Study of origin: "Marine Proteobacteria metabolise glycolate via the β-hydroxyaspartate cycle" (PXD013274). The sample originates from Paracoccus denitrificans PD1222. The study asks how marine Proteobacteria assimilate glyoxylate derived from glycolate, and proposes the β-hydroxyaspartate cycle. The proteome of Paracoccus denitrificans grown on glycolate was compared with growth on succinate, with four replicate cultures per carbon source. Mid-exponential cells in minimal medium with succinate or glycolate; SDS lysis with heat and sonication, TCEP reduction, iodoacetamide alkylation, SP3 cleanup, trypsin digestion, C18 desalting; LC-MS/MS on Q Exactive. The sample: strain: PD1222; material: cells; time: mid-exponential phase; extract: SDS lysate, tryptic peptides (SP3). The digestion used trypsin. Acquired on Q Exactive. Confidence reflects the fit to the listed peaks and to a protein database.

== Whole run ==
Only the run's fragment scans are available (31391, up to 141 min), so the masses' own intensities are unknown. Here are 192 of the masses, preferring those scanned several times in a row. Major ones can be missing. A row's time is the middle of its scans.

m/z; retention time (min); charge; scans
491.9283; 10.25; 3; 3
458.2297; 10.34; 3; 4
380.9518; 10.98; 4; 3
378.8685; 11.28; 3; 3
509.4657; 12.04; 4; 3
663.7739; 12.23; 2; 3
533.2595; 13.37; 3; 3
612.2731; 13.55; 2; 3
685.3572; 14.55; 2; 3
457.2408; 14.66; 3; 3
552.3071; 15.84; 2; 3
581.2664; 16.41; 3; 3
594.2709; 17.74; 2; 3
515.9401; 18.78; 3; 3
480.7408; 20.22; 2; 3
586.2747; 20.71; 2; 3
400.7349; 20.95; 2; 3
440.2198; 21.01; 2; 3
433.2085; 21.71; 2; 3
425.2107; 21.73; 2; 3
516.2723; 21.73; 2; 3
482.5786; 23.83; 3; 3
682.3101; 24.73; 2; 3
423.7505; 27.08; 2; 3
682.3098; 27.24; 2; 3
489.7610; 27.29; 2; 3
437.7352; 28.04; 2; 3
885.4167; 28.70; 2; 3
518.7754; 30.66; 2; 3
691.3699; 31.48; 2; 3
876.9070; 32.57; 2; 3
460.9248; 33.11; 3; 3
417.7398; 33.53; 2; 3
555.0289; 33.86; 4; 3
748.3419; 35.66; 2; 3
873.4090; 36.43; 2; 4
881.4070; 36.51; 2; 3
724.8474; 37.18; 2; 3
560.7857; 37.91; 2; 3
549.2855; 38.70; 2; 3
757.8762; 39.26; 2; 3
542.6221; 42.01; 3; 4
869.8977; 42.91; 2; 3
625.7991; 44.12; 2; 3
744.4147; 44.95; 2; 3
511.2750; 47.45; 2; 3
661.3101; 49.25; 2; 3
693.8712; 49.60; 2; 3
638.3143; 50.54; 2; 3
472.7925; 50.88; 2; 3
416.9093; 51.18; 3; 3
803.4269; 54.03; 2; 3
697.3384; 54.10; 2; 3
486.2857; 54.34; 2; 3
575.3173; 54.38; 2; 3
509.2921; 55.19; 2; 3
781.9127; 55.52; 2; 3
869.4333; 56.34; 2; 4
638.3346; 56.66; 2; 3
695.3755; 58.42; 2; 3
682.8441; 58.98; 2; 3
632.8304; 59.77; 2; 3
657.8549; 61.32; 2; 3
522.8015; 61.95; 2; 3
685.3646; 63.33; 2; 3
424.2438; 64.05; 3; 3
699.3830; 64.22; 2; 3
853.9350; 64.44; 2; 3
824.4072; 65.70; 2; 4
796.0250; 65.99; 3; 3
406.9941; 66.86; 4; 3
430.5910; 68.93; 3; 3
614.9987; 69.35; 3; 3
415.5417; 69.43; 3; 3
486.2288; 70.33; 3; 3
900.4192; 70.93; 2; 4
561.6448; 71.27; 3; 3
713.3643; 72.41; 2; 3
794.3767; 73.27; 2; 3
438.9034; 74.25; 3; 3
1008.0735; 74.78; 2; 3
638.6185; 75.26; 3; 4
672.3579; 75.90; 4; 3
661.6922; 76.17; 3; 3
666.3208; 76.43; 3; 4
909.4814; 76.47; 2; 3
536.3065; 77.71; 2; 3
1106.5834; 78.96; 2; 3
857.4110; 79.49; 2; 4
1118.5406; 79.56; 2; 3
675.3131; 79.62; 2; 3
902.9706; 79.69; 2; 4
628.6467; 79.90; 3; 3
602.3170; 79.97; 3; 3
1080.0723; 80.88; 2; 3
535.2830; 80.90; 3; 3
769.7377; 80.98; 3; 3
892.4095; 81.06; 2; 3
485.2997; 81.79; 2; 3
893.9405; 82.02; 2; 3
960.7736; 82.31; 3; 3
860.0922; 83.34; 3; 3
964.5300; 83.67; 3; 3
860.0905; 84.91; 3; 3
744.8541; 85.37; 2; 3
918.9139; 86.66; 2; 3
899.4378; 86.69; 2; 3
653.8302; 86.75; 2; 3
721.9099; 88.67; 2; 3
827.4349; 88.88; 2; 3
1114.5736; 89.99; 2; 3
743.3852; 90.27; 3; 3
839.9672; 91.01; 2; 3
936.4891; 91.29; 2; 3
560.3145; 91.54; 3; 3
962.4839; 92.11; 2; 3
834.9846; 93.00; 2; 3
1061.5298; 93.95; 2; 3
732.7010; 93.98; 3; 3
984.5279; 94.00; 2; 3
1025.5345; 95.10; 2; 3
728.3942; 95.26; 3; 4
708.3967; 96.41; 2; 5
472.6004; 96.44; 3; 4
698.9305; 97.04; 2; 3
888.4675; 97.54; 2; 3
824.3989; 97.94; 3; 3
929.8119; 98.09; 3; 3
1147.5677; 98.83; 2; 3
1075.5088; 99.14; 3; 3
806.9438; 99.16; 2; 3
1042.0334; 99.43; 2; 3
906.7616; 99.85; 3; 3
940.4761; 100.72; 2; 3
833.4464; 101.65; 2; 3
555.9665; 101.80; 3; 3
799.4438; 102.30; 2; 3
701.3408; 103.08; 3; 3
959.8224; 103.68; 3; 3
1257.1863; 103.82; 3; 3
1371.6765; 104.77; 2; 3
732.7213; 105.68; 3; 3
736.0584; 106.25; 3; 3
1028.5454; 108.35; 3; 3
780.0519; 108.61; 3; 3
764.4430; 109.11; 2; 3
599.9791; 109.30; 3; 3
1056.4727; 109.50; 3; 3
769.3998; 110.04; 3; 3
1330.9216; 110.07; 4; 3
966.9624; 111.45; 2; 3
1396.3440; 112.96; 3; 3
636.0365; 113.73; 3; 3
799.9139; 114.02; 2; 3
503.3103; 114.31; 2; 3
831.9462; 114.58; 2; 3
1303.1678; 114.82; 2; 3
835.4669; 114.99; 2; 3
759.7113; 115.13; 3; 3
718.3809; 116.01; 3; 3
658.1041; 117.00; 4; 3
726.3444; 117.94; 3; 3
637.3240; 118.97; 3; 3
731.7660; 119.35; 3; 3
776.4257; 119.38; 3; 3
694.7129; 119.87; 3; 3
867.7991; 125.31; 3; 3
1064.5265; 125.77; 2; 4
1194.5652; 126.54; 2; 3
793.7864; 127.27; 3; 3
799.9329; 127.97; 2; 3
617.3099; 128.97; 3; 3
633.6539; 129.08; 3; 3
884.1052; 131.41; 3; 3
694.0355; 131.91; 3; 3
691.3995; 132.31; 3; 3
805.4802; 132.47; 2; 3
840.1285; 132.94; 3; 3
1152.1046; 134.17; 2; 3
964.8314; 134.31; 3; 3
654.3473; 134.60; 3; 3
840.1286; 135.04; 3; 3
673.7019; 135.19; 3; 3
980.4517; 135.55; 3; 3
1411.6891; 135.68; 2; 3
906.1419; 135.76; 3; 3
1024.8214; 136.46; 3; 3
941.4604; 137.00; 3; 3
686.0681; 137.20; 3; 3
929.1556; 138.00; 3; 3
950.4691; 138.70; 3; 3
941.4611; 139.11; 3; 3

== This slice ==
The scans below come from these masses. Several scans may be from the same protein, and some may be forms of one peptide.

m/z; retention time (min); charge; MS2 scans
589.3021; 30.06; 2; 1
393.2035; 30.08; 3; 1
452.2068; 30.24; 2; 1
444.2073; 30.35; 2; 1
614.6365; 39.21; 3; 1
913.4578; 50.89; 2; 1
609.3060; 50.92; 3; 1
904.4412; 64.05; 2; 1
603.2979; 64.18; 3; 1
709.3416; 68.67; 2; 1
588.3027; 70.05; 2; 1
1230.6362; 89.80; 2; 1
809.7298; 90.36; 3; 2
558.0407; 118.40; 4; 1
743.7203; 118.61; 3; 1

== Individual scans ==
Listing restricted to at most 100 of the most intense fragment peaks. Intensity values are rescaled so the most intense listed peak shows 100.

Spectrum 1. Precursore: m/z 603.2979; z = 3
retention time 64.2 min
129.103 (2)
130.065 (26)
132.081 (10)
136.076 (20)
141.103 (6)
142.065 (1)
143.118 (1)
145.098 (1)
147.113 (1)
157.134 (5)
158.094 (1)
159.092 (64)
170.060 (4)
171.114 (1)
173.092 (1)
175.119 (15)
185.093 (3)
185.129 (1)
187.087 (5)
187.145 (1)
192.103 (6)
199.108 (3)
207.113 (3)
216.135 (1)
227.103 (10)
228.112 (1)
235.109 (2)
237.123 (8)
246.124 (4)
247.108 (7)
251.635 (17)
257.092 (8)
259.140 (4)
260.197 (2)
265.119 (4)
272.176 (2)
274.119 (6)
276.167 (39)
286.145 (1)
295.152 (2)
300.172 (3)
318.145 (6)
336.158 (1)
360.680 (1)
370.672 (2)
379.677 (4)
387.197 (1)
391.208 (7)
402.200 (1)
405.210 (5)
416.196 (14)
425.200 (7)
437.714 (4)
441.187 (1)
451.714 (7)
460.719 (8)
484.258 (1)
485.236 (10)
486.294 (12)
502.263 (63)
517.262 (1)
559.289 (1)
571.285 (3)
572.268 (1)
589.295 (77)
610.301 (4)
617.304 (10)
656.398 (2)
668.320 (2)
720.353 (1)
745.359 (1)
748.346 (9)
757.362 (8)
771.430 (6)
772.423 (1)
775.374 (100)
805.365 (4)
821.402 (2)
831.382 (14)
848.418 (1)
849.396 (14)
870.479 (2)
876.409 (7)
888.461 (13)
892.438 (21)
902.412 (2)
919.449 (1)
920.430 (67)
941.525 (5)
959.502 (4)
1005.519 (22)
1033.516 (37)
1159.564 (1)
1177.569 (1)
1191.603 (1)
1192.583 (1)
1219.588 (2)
First choice: YARPEMTAIWSPETR
P(correct): 99%
Source protein: Adenylosuccinate lyase (Pden_4463, A1BAI3)
Marked peaks: 775.374 is y6, 589.295 is y5, 920.430 is b8, 159.092 is imm W, 502.263 is y4, 276.167 is y2, 1033.516 is b9, 1005.519 is a9, 892.438 is a8, 136.076 is imm Y, 251.635 is y4^2+, 175.119 is y1, 849.396 is b7, 416.196 is b7-H2O^2+, 831.382 is b7-H2O, 888.461 is y7, 485.236 is y4-NH3, 227.103 is int. PE, 617.304 is b5, 748.346 is b6, 757.362 is y6-H2O, 460.719 is b8^2+, 425.200 is b7^2+, 391.208 is b3, 451.714 is b8-H2O^2+, 274.119 is int. WS, 405.210 is y3, 157.134 is int. AI-CO, 610.301 is b10^2+, 379.677 is y6-NH3^2+, 959.502 is y8, 259.140 is y2-NH3, 246.124 is int. WS-CO, 300.172 is int. IW, 207.113 is a2, 185.093 is int. SP, 199.108 is int. PE-CO, 571.285 is y5-H2O, 272.176 is int. IW-CO, 295.152 is y5^2+, 1219.588 is b10, 821.402 is a7, 235.109 is b2, 902.412 is b8-H2O, 158.094 is y1-NH3, 185.129 is int. AI, 572.268 is y5-NH3, 286.145 is y5-H2O^2+, 1191.603 is a10, 720.353 is a6, 145.098 is int. TA-CO, 484.258 is int. IWSP, 387.197 is y3-H2O, 173.092 is int. TA, 517.262 is b9^2+

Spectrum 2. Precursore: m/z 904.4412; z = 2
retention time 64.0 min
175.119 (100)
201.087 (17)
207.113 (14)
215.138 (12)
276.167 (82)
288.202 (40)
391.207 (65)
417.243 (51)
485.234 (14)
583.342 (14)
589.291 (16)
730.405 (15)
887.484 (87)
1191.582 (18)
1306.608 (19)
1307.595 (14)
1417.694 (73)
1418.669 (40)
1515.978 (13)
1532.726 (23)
The same neutral mass as scan 1, in a different charge state and at about the same time. Recurring here: that scan's b3, y1, y2 and y5.
First choice: YARPEMTAIWSPETR
P(correct): 90%
Source protein: Adenylosuccinate lyase (Pden_4463, A1BAI3)
Marked peaks: 175.119 is y1, 276.167 is y2, 1417.694 is y12, 391.207 is b3, 1532.726 is b13, 1306.608 is b11, 1191.582 is y10, 589.291 is y5, 207.113 is a2, 485.234 is y4-NH3

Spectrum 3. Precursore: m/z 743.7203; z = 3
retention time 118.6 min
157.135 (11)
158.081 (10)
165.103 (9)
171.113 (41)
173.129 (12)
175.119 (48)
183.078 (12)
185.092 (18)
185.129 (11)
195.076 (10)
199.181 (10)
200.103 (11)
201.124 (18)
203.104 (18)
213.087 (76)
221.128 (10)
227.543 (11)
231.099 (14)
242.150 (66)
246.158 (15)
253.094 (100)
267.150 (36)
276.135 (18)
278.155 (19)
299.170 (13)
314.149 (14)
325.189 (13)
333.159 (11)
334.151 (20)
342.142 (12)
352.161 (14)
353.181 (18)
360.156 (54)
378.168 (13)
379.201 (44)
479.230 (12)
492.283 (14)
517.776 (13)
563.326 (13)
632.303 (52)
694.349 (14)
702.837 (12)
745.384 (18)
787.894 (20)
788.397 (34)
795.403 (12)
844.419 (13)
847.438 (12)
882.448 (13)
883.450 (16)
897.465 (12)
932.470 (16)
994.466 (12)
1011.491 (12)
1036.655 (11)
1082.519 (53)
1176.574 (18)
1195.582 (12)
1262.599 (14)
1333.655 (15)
First choice: HDVIAFLTHLAEHIGAEEAR
P(correct): 99%
Source protein: Adenylosuccinate lyase (Pden_4463, A1BAI3)
Marked peaks: 253.094 is b2, 242.150 is int. IGA, 1082.519 is y10, 632.303 is y6, 175.119 is y1, 334.151 is b3-H2O, 745.384 is y7, 246.158 is y2, 352.161 is b3, 882.448 is y8, 517.776 is b9^2+, 1011.491 is y9, 994.466 is y9-NH3, 847.438 is y15^2+

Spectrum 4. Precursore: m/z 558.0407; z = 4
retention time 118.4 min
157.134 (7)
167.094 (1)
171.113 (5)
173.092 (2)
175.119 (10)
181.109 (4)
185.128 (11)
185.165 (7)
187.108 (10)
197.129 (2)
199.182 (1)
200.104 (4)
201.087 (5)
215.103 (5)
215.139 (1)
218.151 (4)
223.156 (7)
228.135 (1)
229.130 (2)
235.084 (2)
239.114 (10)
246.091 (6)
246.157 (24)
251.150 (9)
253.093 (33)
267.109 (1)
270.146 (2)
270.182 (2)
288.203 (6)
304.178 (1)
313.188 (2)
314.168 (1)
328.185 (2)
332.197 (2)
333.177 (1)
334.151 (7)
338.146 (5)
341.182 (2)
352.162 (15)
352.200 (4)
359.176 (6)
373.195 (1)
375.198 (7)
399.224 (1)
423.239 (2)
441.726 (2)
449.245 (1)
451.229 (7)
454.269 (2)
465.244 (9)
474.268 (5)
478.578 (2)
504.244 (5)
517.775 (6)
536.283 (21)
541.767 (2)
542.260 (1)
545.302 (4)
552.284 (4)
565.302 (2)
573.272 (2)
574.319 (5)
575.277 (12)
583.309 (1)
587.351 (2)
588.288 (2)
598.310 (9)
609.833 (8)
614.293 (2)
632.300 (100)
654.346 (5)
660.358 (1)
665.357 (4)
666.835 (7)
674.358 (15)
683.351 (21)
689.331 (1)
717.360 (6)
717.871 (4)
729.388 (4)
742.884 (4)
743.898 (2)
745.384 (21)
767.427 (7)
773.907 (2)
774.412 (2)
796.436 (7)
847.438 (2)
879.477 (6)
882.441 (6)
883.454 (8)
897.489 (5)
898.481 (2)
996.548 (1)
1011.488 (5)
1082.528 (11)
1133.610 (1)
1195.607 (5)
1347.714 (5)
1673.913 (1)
Same neutral mass as scan 3, in a different charge state and at about the same time. Recurring here: that scan's y1, y2, y6, y7, y8, y9, y10 and y15^2+.
First choice: HDVIAFLTHLAEHIGAEEAR
P(correct): 99%
Source protein: Adenylosuccinate lyase (Pden_4463, A1BAI3)
Marked peaks: 632.300 is y6, 253.093 is b2, 246.157 is y2, 745.384 is y7, 683.351 is b6, 536.283 is b5, 674.358 is b12^2+, 352.162 is b3, 575.277 is y5, 185.128 is int. IA, 1082.528 is y10, 187.108 is int. DV-CO, 175.119 is y1, 239.114 is int. TH, 598.310 is y11^2+, 465.244 is b4, 251.150 is int. HL, 609.833 is b11^2+, 157.134 is int. IA-CO, 375.198 is y3, 334.151 is b3-H2O, 796.436 is b7, 451.229 is int. HLAE, 666.835 is y12^2+, 223.156 is int. HL-CO, 879.477 is b8-H2O, 717.360 is y13^2+, 882.441 is y8, 517.775 is b9^2+, 171.113 is int. IG, 1195.607 is y11, 215.103 is int. DV, 201.087 is int. AE, 504.244 is y4, 338.146 is int. AEH, 897.489 is b8, 574.319 is b10^2+, 1011.488 is y9, 1347.714 is b12, 742.884 is b13^2+, 665.357 is b12-H2O^2+, 352.200 is int. LTH, 441.726 is y8^2+, 423.239 is int. THLA, 774.412 is y14^2+ isotope, 328.185 is int. DVI, 847.438 is y15^2+, 478.578 is y13^3+, 773.907 is y14^2+, 173.092 is int. AE-CO, 235.084 is b2-H2O, 332.197 is int. IAF, 614.293 is y6-H2O, 197.129 is int. LT-H2O, 229.130 is y2-NH3, 541.767 is y10^2+, 373.195 is y7^2+, 333.177 is b6-H2O^2+, 399.224 is int. DVIA, 215.139 is int. LT, 449.245 is b8^2+, 267.109 is int. EH

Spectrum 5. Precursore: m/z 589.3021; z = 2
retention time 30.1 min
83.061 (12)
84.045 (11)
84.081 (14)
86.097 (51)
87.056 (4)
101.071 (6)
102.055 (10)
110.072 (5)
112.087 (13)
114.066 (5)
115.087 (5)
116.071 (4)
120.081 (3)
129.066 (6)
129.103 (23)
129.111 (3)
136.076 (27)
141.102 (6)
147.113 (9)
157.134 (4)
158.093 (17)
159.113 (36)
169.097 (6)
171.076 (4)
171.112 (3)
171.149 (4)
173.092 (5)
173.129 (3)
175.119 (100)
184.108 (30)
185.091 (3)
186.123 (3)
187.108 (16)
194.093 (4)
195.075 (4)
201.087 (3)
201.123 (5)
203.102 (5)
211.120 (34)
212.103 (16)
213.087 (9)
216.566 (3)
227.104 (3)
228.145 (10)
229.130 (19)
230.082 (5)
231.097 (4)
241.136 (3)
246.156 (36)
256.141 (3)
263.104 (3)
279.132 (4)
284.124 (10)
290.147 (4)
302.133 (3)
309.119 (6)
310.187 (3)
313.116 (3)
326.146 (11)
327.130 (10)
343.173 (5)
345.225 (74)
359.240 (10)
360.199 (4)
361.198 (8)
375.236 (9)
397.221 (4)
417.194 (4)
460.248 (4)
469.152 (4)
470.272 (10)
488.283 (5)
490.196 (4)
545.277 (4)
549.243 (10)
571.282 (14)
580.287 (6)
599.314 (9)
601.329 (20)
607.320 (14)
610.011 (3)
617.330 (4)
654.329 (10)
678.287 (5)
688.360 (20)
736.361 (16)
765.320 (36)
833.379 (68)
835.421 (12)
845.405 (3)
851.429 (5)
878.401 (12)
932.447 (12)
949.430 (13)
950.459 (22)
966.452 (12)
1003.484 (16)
First choice: ARDVEFDVAR
P(correct): 99%
Source protein: Adenylosuccinate lyase (Pden_4463, A1BAI3)
Marked peaks: 175.119 is y1, 345.225 is y3, 833.379 is b7, 246.156 is y2, 211.120 is b2-NH3, 950.459 is y8, 229.130 is y2-NH3, 158.093 is y1-NH3, 1003.484 is b9, 736.361 is y6, 571.282 is b5, 607.320 is y5, 112.087 is imm R-NH3, 932.447 is b8, 326.146 is b3-NH3, 84.045 is imm E-H2O, 228.145 is b2, 102.055 is imm E, 343.173 is b3, 460.248 is y4, 417.194 is b7^2+, 120.081 is imm F, 171.112 is int. VA, 263.104 is int. FD
Another precursor seems to contribute: ETALSEMQDR (2+, m/z 590.27): 231.097 is b2, 290.147 is y2, 302.133 is b3, 549.243 is y4, 678.287 is y5, 765.320 is y6, 878.401 is y7

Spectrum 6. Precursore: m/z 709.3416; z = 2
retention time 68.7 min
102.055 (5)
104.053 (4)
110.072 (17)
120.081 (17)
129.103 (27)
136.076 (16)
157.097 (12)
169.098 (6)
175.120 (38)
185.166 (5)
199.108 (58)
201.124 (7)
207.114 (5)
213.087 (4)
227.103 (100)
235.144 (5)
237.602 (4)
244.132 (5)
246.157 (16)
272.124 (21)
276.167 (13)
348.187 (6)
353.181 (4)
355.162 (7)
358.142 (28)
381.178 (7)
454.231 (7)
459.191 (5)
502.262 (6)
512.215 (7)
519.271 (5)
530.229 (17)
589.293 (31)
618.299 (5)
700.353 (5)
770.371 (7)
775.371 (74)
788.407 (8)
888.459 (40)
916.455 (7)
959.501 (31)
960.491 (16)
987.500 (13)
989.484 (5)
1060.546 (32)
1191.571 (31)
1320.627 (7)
Relative to scan 2, this peptide measures about 390.20 Da lighter. The peaks in common include scan 2's y1, y2, y5 and y10.
First choice: PEMTAIWSPETR
P(correct): 99%
Source protein: Adenylosuccinate lyase (Pden_4463, A1BAI3)
Marked peaks: 227.103 is b2, 775.371 is y6, 199.108 is a2, 888.459 is y7, 175.120 is y1, 1060.546 is y9, 1191.571 is y10, 959.501 is y8, 589.293 is y5, 358.142 is b3, 530.229 is b5, 276.167 is y2, 1320.627 is y11, 512.215 is b5-H2O, 502.262 is y4, 459.191 is b4, 102.055 is imm E, 104.053 is imm M

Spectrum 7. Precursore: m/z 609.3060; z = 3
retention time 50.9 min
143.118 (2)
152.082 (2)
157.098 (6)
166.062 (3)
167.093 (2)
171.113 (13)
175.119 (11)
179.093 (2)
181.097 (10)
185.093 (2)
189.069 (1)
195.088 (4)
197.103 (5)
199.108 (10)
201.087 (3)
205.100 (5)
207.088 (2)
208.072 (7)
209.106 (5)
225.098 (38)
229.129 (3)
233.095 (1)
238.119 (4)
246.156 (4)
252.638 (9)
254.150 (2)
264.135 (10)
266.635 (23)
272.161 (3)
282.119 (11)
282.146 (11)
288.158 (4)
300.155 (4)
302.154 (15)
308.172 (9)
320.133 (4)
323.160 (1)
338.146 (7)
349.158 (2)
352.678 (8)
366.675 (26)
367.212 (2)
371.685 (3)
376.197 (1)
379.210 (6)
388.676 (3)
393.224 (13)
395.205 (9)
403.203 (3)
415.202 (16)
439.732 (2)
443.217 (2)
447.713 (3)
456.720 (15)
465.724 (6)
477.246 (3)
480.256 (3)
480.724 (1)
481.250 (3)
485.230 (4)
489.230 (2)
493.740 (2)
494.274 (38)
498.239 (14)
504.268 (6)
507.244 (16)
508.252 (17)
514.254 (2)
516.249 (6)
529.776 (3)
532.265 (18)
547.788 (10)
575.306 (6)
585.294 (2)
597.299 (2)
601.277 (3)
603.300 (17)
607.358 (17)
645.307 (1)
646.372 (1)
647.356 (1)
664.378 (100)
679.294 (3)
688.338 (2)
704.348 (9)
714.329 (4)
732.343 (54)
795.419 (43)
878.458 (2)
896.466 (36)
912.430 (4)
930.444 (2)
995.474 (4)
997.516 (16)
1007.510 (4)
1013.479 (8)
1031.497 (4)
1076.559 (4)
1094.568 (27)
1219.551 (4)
First choice: SHGIHAEPTTMGLTFAR
P(correct): 99%
Source protein: Adenylosuccinate lyase (Pden_4463, A1BAI3)
Marked peaks: 664.378 is y6, 732.343 is b7, 795.419 is y7, 494.274 is y4, 225.098 is b2, 896.466 is y8, 1094.568 is y10, 366.675 is b7^2+, 266.635 is b5^2+, 532.265 is b5, 603.300 is b6, 607.358 is y5, 415.202 is b8^2+, 507.244 is b10-H2O^2+, 997.516 is y9, 302.154 is b6^2+, 456.720 is b9-H2O^2+, 171.113 is int. GI, 393.224 is y3, 175.119 is y1, 282.146 is int. PTT-H2O, 282.119 is b3, 199.108 is int. PT, 181.097 is int. PT-H2O, 547.788 is y10^2+, 308.172 is int. HGI, 395.205 is b4, 704.348 is a7, 1013.479 is b10-H2O, 338.146 is int. HAE, 379.210 is int. GIHA, 465.724 is b9^2+, 516.249 is b10^2+, 504.268 is a5, 575.306 is a6, 205.100 is int. TM-CO, 197.103 is a2, 912.430 is b9-H2O, 1031.497 is b10, 300.155 is int. PTT, 1076.559 is y10-H2O, 195.088 is int. HG, 320.133 is int. HAE-H2O, 714.329 is b7-H2O, 246.156 is y2, 1219.551 is b12, 201.087 is int. AE, 229.129 is y2-NH3, 272.161 is int. GLT, 601.277 is b12-H2O^2+, 477.246 is y4-NH3, 403.203 is int. TMGL, 143.118 is int. GI-CO, 930.444 is b9, 367.212 is a4, 207.088 is b2-H2O, 439.732 is y8-H2O^2+, 585.294 is b6-H2O, 514.254 is b5-H2O, 254.150 is int. GLT-H2O, 878.458 is y8-H2O, 167.093 is int. HG-CO, 376.197 is y3-NH3, 233.095 is int. TM, 646.372 is y6-H2O, 647.356 is y6-NH3, 189.069 is int. MG

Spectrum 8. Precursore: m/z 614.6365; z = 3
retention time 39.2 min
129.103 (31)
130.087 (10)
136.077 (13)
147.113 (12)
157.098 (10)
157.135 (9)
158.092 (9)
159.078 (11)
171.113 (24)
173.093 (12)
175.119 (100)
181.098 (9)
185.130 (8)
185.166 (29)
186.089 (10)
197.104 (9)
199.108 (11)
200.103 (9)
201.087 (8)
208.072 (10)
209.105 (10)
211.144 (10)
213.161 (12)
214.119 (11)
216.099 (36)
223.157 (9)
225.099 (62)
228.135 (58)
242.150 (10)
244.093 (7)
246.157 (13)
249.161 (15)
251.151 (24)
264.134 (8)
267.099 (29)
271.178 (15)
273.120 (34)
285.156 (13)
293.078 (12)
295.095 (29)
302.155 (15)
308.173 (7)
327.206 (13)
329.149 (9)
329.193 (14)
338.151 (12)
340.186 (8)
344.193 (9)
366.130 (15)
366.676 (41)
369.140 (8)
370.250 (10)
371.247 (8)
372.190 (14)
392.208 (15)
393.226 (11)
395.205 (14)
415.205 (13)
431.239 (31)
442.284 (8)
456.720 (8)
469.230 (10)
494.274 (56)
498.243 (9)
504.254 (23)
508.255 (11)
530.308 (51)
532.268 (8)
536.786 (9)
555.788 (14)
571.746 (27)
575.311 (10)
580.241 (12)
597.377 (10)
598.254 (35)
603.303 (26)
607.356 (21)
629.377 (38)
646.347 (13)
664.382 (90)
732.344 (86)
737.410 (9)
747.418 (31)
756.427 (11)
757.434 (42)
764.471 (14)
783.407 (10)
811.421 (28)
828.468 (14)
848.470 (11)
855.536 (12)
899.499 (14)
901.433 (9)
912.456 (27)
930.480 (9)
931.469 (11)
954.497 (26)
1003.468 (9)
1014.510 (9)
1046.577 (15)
Relative to scan 7, the neutral mass is about 15.99 Da heavier. Shared peaks include scan 7's b7^2+, b8^2+, y1, y2, y3, y4, y5 and y6. Shifted by that mass, divided by the ion's charge: scan 7's y7 to 811.421, y8 to 912.456, y10^2+ to 555.788.
First choice: SHGIHAEPTTM(+15.99)GLTFAR
P(correct): 99%
Source protein: Adenylosuccinate lyase (Pden_4463, A1BAI3)
Marked peaks: 175.119 is y1, 664.382 is y6, 732.344 is b7, 225.099 is b2, 494.274 is y4, 366.676 is b7^2+, 747.418 is y7-CH4SO, 811.421 is y7, 912.456 is y8, 603.303 is b6, 607.356 is y5, 302.155 is b6^2+, 395.205 is b4, 555.788 is y10^2+, 246.157 is y2, 415.205 is b8^2+, 393.226 is y3, 848.470 is y8-CH4SO, 575.311 is a6, 158.092 is y1-NH3, 197.104 is a2, 532.268 is b5, 456.720 is b9-H2O^2+, 308.173 is int. HGI

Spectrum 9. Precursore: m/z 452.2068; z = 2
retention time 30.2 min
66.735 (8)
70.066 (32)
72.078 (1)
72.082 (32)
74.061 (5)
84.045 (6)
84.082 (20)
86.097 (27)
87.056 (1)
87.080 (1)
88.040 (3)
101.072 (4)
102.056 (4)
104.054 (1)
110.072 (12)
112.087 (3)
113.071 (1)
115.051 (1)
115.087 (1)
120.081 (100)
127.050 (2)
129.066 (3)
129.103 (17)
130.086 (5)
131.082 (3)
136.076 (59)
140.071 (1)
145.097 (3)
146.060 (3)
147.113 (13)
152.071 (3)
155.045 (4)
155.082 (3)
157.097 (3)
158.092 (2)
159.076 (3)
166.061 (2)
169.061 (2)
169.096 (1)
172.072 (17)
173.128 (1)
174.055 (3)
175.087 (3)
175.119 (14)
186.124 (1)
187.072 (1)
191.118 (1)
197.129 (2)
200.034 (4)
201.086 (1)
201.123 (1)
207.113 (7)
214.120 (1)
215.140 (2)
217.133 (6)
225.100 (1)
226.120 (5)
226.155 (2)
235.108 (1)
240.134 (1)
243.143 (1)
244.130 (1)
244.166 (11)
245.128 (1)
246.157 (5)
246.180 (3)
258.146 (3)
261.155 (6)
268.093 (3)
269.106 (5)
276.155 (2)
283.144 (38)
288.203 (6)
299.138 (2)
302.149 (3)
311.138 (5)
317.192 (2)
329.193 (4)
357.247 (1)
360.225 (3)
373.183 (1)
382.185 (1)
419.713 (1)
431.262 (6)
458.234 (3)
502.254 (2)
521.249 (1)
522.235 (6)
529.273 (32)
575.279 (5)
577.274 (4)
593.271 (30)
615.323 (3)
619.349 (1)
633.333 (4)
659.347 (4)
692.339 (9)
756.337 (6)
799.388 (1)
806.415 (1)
First choice: FYAEM(+15.99)AR
P(correct): 99%
Source protein: Adenylosuccinate lyase (Pden_4463, A1BAI3)
Marked peaks: 120.081 is imm F, 136.076 is imm Y, 283.144 is a2, 529.273 is y5-CH4SO, 593.271 is y5, 175.119 is y1, 692.339 is y6-CH4SO, 84.045 is imm E-H2O, 756.337 is y6, 522.235 is y4, 311.138 is b2, 246.157 is y2, 102.056 is imm E, 329.193 is y3-CH4SO, 458.234 is y4-CH4SO, 112.087 is imm R-NH3, 158.092 is y1-NH3, 104.054 is imm M

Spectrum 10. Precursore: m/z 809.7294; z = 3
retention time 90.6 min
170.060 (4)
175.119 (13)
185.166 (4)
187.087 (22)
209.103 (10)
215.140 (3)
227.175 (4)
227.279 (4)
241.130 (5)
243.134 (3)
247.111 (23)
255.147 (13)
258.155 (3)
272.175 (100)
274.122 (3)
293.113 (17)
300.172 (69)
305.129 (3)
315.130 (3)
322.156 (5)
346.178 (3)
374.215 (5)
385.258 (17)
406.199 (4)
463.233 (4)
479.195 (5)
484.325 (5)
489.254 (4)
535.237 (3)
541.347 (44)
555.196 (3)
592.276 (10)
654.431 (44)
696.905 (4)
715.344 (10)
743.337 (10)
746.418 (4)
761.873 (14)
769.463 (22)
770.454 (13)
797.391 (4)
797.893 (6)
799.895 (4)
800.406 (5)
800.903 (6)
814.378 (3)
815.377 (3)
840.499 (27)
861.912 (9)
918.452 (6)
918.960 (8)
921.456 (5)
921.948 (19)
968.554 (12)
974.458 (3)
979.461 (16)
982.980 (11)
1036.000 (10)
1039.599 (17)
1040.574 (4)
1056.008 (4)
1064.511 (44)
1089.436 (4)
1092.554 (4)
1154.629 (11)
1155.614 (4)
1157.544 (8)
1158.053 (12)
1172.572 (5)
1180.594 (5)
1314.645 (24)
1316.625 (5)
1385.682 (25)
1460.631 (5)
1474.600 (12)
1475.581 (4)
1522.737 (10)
First choice: IWYEIEAHAC(+57.02)DAQADLGVIPR
P(correct): 99%
Source protein: Adenylosuccinate lyase (Pden_4463, A1BAI3)
Marked peaks: 272.175 is y2, 300.172 is b2, 1064.511 is y19^2+, 654.431 is y6, 541.347 is y5, 840.499 is y8, 1385.682 is y13, 1314.645 is y12, 769.463 is y7, 385.258 is y3, 1039.599 is y10, 293.113 is int. YE, 761.873 is y14^2+, 175.119 is y1, 255.147 is y2-NH3, 968.554 is y9, 1158.053 is y20^2+ isotope, 982.980 is y18^2+, 1154.629 is y11, 1522.737 is y14, 592.276 is b4, 209.103 is int. AH, 861.912 is y16^2+, 918.960 is y17^2+ isotope, 1157.544 is y20^2+, 918.452 is y17^2+, 797.893 is y15^2+ isotope, 484.325 is y4, 479.195 is int. WYE, 463.233 is b3, 797.391 is y15^2+, 1056.008 is y19-NH3^2+, 406.199 is int. YEI, 243.134 is int. EI, 974.458 is y18-NH3^2+, 535.237 is int. YEIE, 315.130 is int. DAQ, 215.140 is int. EI-CO

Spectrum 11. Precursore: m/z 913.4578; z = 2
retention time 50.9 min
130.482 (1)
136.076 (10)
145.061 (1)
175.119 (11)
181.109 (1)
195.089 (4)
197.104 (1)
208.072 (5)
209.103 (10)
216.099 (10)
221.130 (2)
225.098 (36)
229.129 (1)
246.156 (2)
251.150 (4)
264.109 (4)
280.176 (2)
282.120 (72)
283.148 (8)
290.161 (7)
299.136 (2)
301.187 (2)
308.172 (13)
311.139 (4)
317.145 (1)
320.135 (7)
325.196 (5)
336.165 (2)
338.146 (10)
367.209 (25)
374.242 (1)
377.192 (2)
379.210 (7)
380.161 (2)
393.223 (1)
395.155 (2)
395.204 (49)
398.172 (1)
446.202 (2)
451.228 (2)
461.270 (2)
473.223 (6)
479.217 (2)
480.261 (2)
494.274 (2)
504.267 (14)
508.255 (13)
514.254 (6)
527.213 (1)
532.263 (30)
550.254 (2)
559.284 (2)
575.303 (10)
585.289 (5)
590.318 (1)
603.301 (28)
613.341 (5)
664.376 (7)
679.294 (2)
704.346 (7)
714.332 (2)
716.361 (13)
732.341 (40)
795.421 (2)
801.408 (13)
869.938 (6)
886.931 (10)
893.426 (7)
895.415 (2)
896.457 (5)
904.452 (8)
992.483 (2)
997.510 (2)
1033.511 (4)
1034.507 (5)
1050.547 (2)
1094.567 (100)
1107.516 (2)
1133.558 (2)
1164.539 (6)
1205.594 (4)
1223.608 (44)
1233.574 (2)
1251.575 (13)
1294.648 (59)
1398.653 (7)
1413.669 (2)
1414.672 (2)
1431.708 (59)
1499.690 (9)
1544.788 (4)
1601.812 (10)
The same neutral mass as scan 7, at another charge and at about the same time. The peaks in common include that scan's y1, y2, y3, y4, y6, y7, y9 and y10.
First choice: SHGIHAEPTTMGLTFAR
P(correct): 99%
Source protein: Adenylosuccinate lyase (Pden_4463, A1BAI3)
Marked peaks: 1094.567 is y10, 282.120 is b3, 1294.648 is y12, 1431.708 is y13, 395.204 is b4, 1223.608 is y11, 732.341 is b7, 225.098 is b2, 532.263 is b5, 603.301 is b6, 367.209 is a4, 504.267 is a5, 801.408 is y15^2+, 716.361 is y13^2+, 308.172 is int. HGI, 175.119 is y1, 575.303 is a6, 1601.812 is y15, 209.103 is int. HA, 338.146 is int. HAE, 904.452 is p-H2O^2+, 379.210 is int. GIHA, 320.135 is int. HAE-H2O, 704.346 is a7, 664.376 is y6, 869.938 is y16^2+, 514.254 is b5-H2O, 585.289 is b6-H2O, 1544.788 is y14, 195.089 is int. HG, 251.150 is int. IH, 1205.594 is y11-H2O, 264.109 is b3-H2O, 997.510 is y9, 246.156 is y2, 494.274 is y4, 714.332 is b7-H2O, 451.228 is int. IHAE, 1414.672 is y13-NH3, 795.421 is y7, 377.192 is b4-H2O, 229.129 is y2-NH3, 197.104 is a2, 393.223 is y3, 181.109 is int. HA-CO
Another precursor seems to contribute: SGAITFSGDVSSEEGGTVK (2+, m/z 914.43): 145.061 is b2, 216.099 is b3, 461.270 is y5, 590.318 is y6, 893.426 is y9, 1107.516 is y11, 1164.539 is y12, 1251.575 is y13, 1499.690 is y15

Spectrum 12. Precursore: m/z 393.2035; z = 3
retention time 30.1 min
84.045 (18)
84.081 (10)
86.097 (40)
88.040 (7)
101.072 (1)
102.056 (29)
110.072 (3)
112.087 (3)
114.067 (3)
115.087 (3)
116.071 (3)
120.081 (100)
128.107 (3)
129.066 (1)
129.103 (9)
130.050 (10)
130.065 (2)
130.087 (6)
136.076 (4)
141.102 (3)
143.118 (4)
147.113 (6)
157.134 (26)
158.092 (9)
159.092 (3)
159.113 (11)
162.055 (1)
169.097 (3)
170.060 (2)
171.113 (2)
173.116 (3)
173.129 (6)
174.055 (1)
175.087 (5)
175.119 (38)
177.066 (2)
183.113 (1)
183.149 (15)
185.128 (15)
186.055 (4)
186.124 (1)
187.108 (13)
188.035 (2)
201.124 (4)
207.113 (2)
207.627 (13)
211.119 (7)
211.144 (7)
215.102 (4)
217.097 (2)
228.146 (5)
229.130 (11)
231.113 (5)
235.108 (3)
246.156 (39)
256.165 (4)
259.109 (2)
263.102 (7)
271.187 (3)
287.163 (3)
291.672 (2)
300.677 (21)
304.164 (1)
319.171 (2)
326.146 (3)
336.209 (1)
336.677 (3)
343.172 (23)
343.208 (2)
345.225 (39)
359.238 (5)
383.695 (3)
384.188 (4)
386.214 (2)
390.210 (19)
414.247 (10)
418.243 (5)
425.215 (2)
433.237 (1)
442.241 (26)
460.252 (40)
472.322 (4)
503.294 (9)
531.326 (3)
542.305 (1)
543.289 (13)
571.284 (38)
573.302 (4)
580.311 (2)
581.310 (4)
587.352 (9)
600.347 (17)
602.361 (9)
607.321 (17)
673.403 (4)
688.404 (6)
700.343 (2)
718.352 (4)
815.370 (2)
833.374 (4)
Same neutral mass as scan 5, at another charge and at about the same time. Recurring here: scan 5's b3, b5, b7, y1, y2, y3, y4 and y5.
First choice: ARDVEFDVAR
P(correct): 99%
Source protein: Adenylosuccinate lyase (Pden_4463, A1BAI3)
Marked peaks: 120.081 is imm F, 460.252 is y4, 345.225 is y3, 246.156 is y2, 571.284 is b5, 175.119 is y1, 102.056 is imm E, 442.241 is b4, 343.172 is b3, 84.045 is imm E-H2O, 607.321 is y5, 187.108 is int. DV-CO, 543.289 is a5, 229.130 is y2-NH3, 414.247 is a4, 158.092 is y1-NH3, 88.040 is imm D, 211.119 is b2-NH3, 263.102 is int. FD, 228.146 is b2, 833.374 is b7, 215.102 is int. DV, 143.118 is int. VA-CO, 718.352 is b6, 326.146 is b3-NH3, 112.087 is imm R-NH3, 173.116 is y3^2+, 235.108 is int. FD-CO, 700.343 is b6-H2O, 425.215 is b4-NH3, 171.113 is int. VA, 815.370 is b7-H2O, 304.164 is y5^2+

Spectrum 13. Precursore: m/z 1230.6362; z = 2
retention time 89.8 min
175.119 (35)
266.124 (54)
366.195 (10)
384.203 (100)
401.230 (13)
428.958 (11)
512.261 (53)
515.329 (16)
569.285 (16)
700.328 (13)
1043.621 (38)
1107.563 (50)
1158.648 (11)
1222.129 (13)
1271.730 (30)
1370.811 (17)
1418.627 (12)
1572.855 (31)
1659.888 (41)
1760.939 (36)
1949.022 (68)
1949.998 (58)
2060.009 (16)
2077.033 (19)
First choice: FVHQGMTSSDVLDTTLNVQLVR
P(correct): 99%
Source protein: Adenylosuccinate lyase (Pden_4463, A1BAI3)
Marked peaks: 384.203 is b3, 1949.022 is y18, 266.124 is int. HQ, 512.261 is b4, 1107.563 is y20^2+, 1659.888 is y15, 1043.621 is y9, 1760.939 is y16, 175.119 is y1, 1572.855 is y14, 1271.730 is y11, 1370.811 is y12, 569.285 is b5, 2060.009 is y19-NH3, 515.329 is y4, 1222.129 is p-NH3^2+, 700.328 is b6, 1158.648 is y10, 366.195 is b3-H2O

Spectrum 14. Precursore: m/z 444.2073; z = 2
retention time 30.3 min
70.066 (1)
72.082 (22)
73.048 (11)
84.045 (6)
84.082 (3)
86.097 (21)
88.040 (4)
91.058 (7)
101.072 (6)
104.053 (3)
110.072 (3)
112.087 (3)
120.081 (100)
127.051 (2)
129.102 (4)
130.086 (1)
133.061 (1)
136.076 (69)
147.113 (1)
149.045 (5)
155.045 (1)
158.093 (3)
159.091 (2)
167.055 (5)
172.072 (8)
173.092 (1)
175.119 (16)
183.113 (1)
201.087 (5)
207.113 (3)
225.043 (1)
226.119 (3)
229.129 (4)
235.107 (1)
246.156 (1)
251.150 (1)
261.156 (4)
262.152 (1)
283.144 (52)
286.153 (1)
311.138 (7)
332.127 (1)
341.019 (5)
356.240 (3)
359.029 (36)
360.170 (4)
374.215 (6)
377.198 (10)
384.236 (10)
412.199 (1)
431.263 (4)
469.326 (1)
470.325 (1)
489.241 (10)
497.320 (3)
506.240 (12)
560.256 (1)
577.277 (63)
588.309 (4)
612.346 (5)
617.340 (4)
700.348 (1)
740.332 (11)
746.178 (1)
Against scan 9, the neutral mass is about 16.00 Da lighter. The peaks in common include that scan's b2, y1 and y2. Moved by the same mass: scan 9's y4 to 506.240, y5 to 577.277, y6 to 740.332.
First choice: FYAEMAR
P(correct): 99%
Source protein: Adenylosuccinate lyase (Pden_4463, A1BAI3)
Marked peaks: 120.081 is imm F, 136.076 is imm Y, 577.277 is y5, 283.144 is a2, 175.119 is y1, 506.240 is y4, 740.332 is y6, 377.198 is y3, 311.138 is b2, 84.045 is imm E-H2O, 201.087 is int. AE, 360.170 is y3-NH3, 229.129 is y2-NH3, 158.093 is y1-NH3, 104.053 is imm M, 112.087 is imm R-NH3, 207.113 is int. YA-CO, 246.156 is y2, 235.107 is int. YA, 332.127 is int. AEM, 173.092 is int. AE-CO, 560.256 is y5-NH3

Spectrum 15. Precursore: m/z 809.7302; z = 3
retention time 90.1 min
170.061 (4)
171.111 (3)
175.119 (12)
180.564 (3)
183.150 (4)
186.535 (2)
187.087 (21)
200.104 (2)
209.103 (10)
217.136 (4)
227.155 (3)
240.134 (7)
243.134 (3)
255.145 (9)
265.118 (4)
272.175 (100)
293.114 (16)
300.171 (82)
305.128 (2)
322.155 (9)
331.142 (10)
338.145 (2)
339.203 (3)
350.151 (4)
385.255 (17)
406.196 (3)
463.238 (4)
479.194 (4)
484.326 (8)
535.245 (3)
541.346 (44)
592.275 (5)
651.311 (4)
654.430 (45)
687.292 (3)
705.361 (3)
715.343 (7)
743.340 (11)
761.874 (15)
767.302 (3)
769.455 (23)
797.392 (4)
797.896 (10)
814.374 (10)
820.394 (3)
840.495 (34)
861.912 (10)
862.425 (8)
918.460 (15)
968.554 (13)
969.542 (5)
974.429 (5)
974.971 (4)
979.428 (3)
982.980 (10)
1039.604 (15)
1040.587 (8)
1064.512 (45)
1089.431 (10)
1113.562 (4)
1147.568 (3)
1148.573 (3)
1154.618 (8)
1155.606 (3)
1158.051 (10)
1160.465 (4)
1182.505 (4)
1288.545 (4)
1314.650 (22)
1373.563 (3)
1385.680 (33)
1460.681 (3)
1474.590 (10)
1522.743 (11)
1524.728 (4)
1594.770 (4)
Same precursor as scan 10. Recurring here: that scan's y13, y14, y14^2+, y15^2+, y16^2+, y17^2+, y18^2+ and y19^2+.
First choice: IWYEIEAHAC(+57.02)DAQADLGVIPR
P(correct): 99%
Source protein: Adenylosuccinate lyase (Pden_4463, A1BAI3)
Marked peaks: 272.175 is y2, 300.171 is b2, 654.430 is y6, 1064.512 is y19^2+, 541.346 is y5, 840.495 is y8, 1385.680 is y13, 769.455 is y7, 1314.650 is y12, 385.255 is y3, 293.114 is int. YE, 761.874 is y14^2+, 918.460 is y17^2+, 968.554 is y9, 175.119 is y1, 1522.743 is y14, 861.912 is y16^2+, 209.103 is int. AH, 982.980 is y18^2+, 255.145 is y2-NH3, 322.155 is int. WY-CO, 1154.618 is y11, 484.326 is y4, 592.275 is b4, 797.392 is y15^2+, 350.151 is int. WY, 265.118 is int. YE-CO, 463.238 is b3, 479.194 is int. WYE, 705.361 is b5, 243.134 is int. EI, 171.111 is int. LG, 406.196 is int. YEI, 338.145 is int. EAH, 200.104 is int. AQ

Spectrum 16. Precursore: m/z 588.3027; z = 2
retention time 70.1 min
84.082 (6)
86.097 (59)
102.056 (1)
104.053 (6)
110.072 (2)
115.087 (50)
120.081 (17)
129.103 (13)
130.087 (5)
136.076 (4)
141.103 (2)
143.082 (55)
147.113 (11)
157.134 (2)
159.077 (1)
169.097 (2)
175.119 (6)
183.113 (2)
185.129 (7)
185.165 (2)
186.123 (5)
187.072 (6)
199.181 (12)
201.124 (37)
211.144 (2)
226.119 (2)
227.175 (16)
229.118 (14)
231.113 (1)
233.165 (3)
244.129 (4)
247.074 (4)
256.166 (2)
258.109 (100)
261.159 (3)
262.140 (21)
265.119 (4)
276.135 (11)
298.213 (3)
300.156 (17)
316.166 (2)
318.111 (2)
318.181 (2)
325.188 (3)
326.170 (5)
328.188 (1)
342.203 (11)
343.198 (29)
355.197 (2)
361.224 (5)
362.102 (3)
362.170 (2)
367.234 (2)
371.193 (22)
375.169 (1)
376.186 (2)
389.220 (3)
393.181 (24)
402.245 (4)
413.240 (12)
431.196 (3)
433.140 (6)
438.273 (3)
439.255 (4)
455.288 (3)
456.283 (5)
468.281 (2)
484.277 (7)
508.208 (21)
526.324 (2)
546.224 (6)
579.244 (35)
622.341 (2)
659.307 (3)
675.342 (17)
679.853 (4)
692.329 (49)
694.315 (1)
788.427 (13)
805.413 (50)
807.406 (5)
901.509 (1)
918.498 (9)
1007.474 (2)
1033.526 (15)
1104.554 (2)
First choice: AADILLADMDK
P(correct): 99%
Source protein: Adenylosuccinate lyase (Pden_4463, A1BAI3)
Marked peaks: 258.109 is b3, 86.097 is imm L/I, 143.082 is b2, 115.087 is a2, 805.413 is y7, 692.329 is y6, 201.124 is int. DI-CO, 579.244 is y5, 343.198 is a4, 393.181 is y3, 371.193 is b4, 262.140 is y2, 508.208 is y4, 300.156 is int. ADI, 227.175 is int. IL, 1033.526 is y9, 229.118 is int. DI, 129.103 is y1-H2O, 413.240 is int. ADIL, 199.181 is int. IL-CO, 342.203 is int. DIL, 147.113 is y1, 918.498 is y8, 484.277 is b5, 185.129 is int. LA, 104.053 is imm M, 433.140 is int. ADMD, 84.082 is imm K-NH3, 187.072 is int. AD, 456.283 is a5, 130.087 is y1-NH3, 244.129 is y2-H2O, 247.074 is int. DM, 455.288 is int. DILL, 298.213 is int. LLA, 362.102 is int. DMD, 431.196 is int. LADM, 318.111 is int. ADM, 157.134 is int. LA-CO, 1104.554 is y10, 159.077 is int. AD-CO, 375.169 is y3-H2O
Another precursor seems to contribute: AGFLLGTDAVGR (2+, m/z 588.82): 175.119 is y1, 276.135 is b3, 389.220 is b4, 402.245 is y4, 675.342 is y7, 788.427 is y8, 901.509 is y9

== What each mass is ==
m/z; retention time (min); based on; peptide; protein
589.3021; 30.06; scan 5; ARDVEFDVAR; Adenylosuccinate lyase (A1BAI3)
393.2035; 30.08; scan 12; ARDVEFDVAR; Adenylosuccinate lyase (A1BAI3)
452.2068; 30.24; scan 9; FYAEM(+15.99)AR; Adenylosuccinate lyase (A1BAI3)
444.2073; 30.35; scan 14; FYAEMAR; Adenylosuccinate lyase (A1BAI3)
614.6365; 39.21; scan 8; SHGIHAEPTTM(+15.99)GLTFAR; Adenylosuccinate lyase (A1BAI3)
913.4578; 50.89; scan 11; SHGIHAEPTTMGLTFAR; Adenylosuccinate lyase (A1BAI3)
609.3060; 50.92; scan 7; SHGIHAEPTTMGLTFAR; Adenylosuccinate lyase (A1BAI3)
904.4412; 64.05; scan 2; YARPEMTAIWSPETR; Adenylosuccinate lyase (A1BAI3)
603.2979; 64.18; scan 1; YARPEMTAIWSPETR; Adenylosuccinate lyase (A1BAI3)
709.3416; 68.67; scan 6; PEMTAIWSPETR; Adenylosuccinate lyase (A1BAI3)
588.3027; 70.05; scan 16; AADILLADMDK; Adenylosuccinate lyase (A1BAI3)
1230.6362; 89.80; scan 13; FVHQGMTSSDVLDTTLNVQLVR; Adenylosuccinate lyase (A1BAI3)
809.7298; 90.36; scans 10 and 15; IWYEIEAHAC(+57.02)DAQADLGVIPR; Adenylosuccinate lyase (A1BAI3)
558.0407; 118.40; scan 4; HDVIAFLTHLAEHIGAEEAR; Adenylosuccinate lyase (A1BAI3)
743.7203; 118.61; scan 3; HDVIAFLTHLAEHIGAEEAR; Adenylosuccinate lyase (A1BAI3)

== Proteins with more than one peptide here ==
- Scans 1, 2, 3, 4, 5, 6, 7, 8, 9, 10, 11, 12, 13, 14, 15 and 16: 9 peptides of Adenylosuccinate lyase (Pden_4463, A1BAI3). These scans cover residues 5-19, 22-42, 51-60, 70-122 and 143-166 of its 438 residues.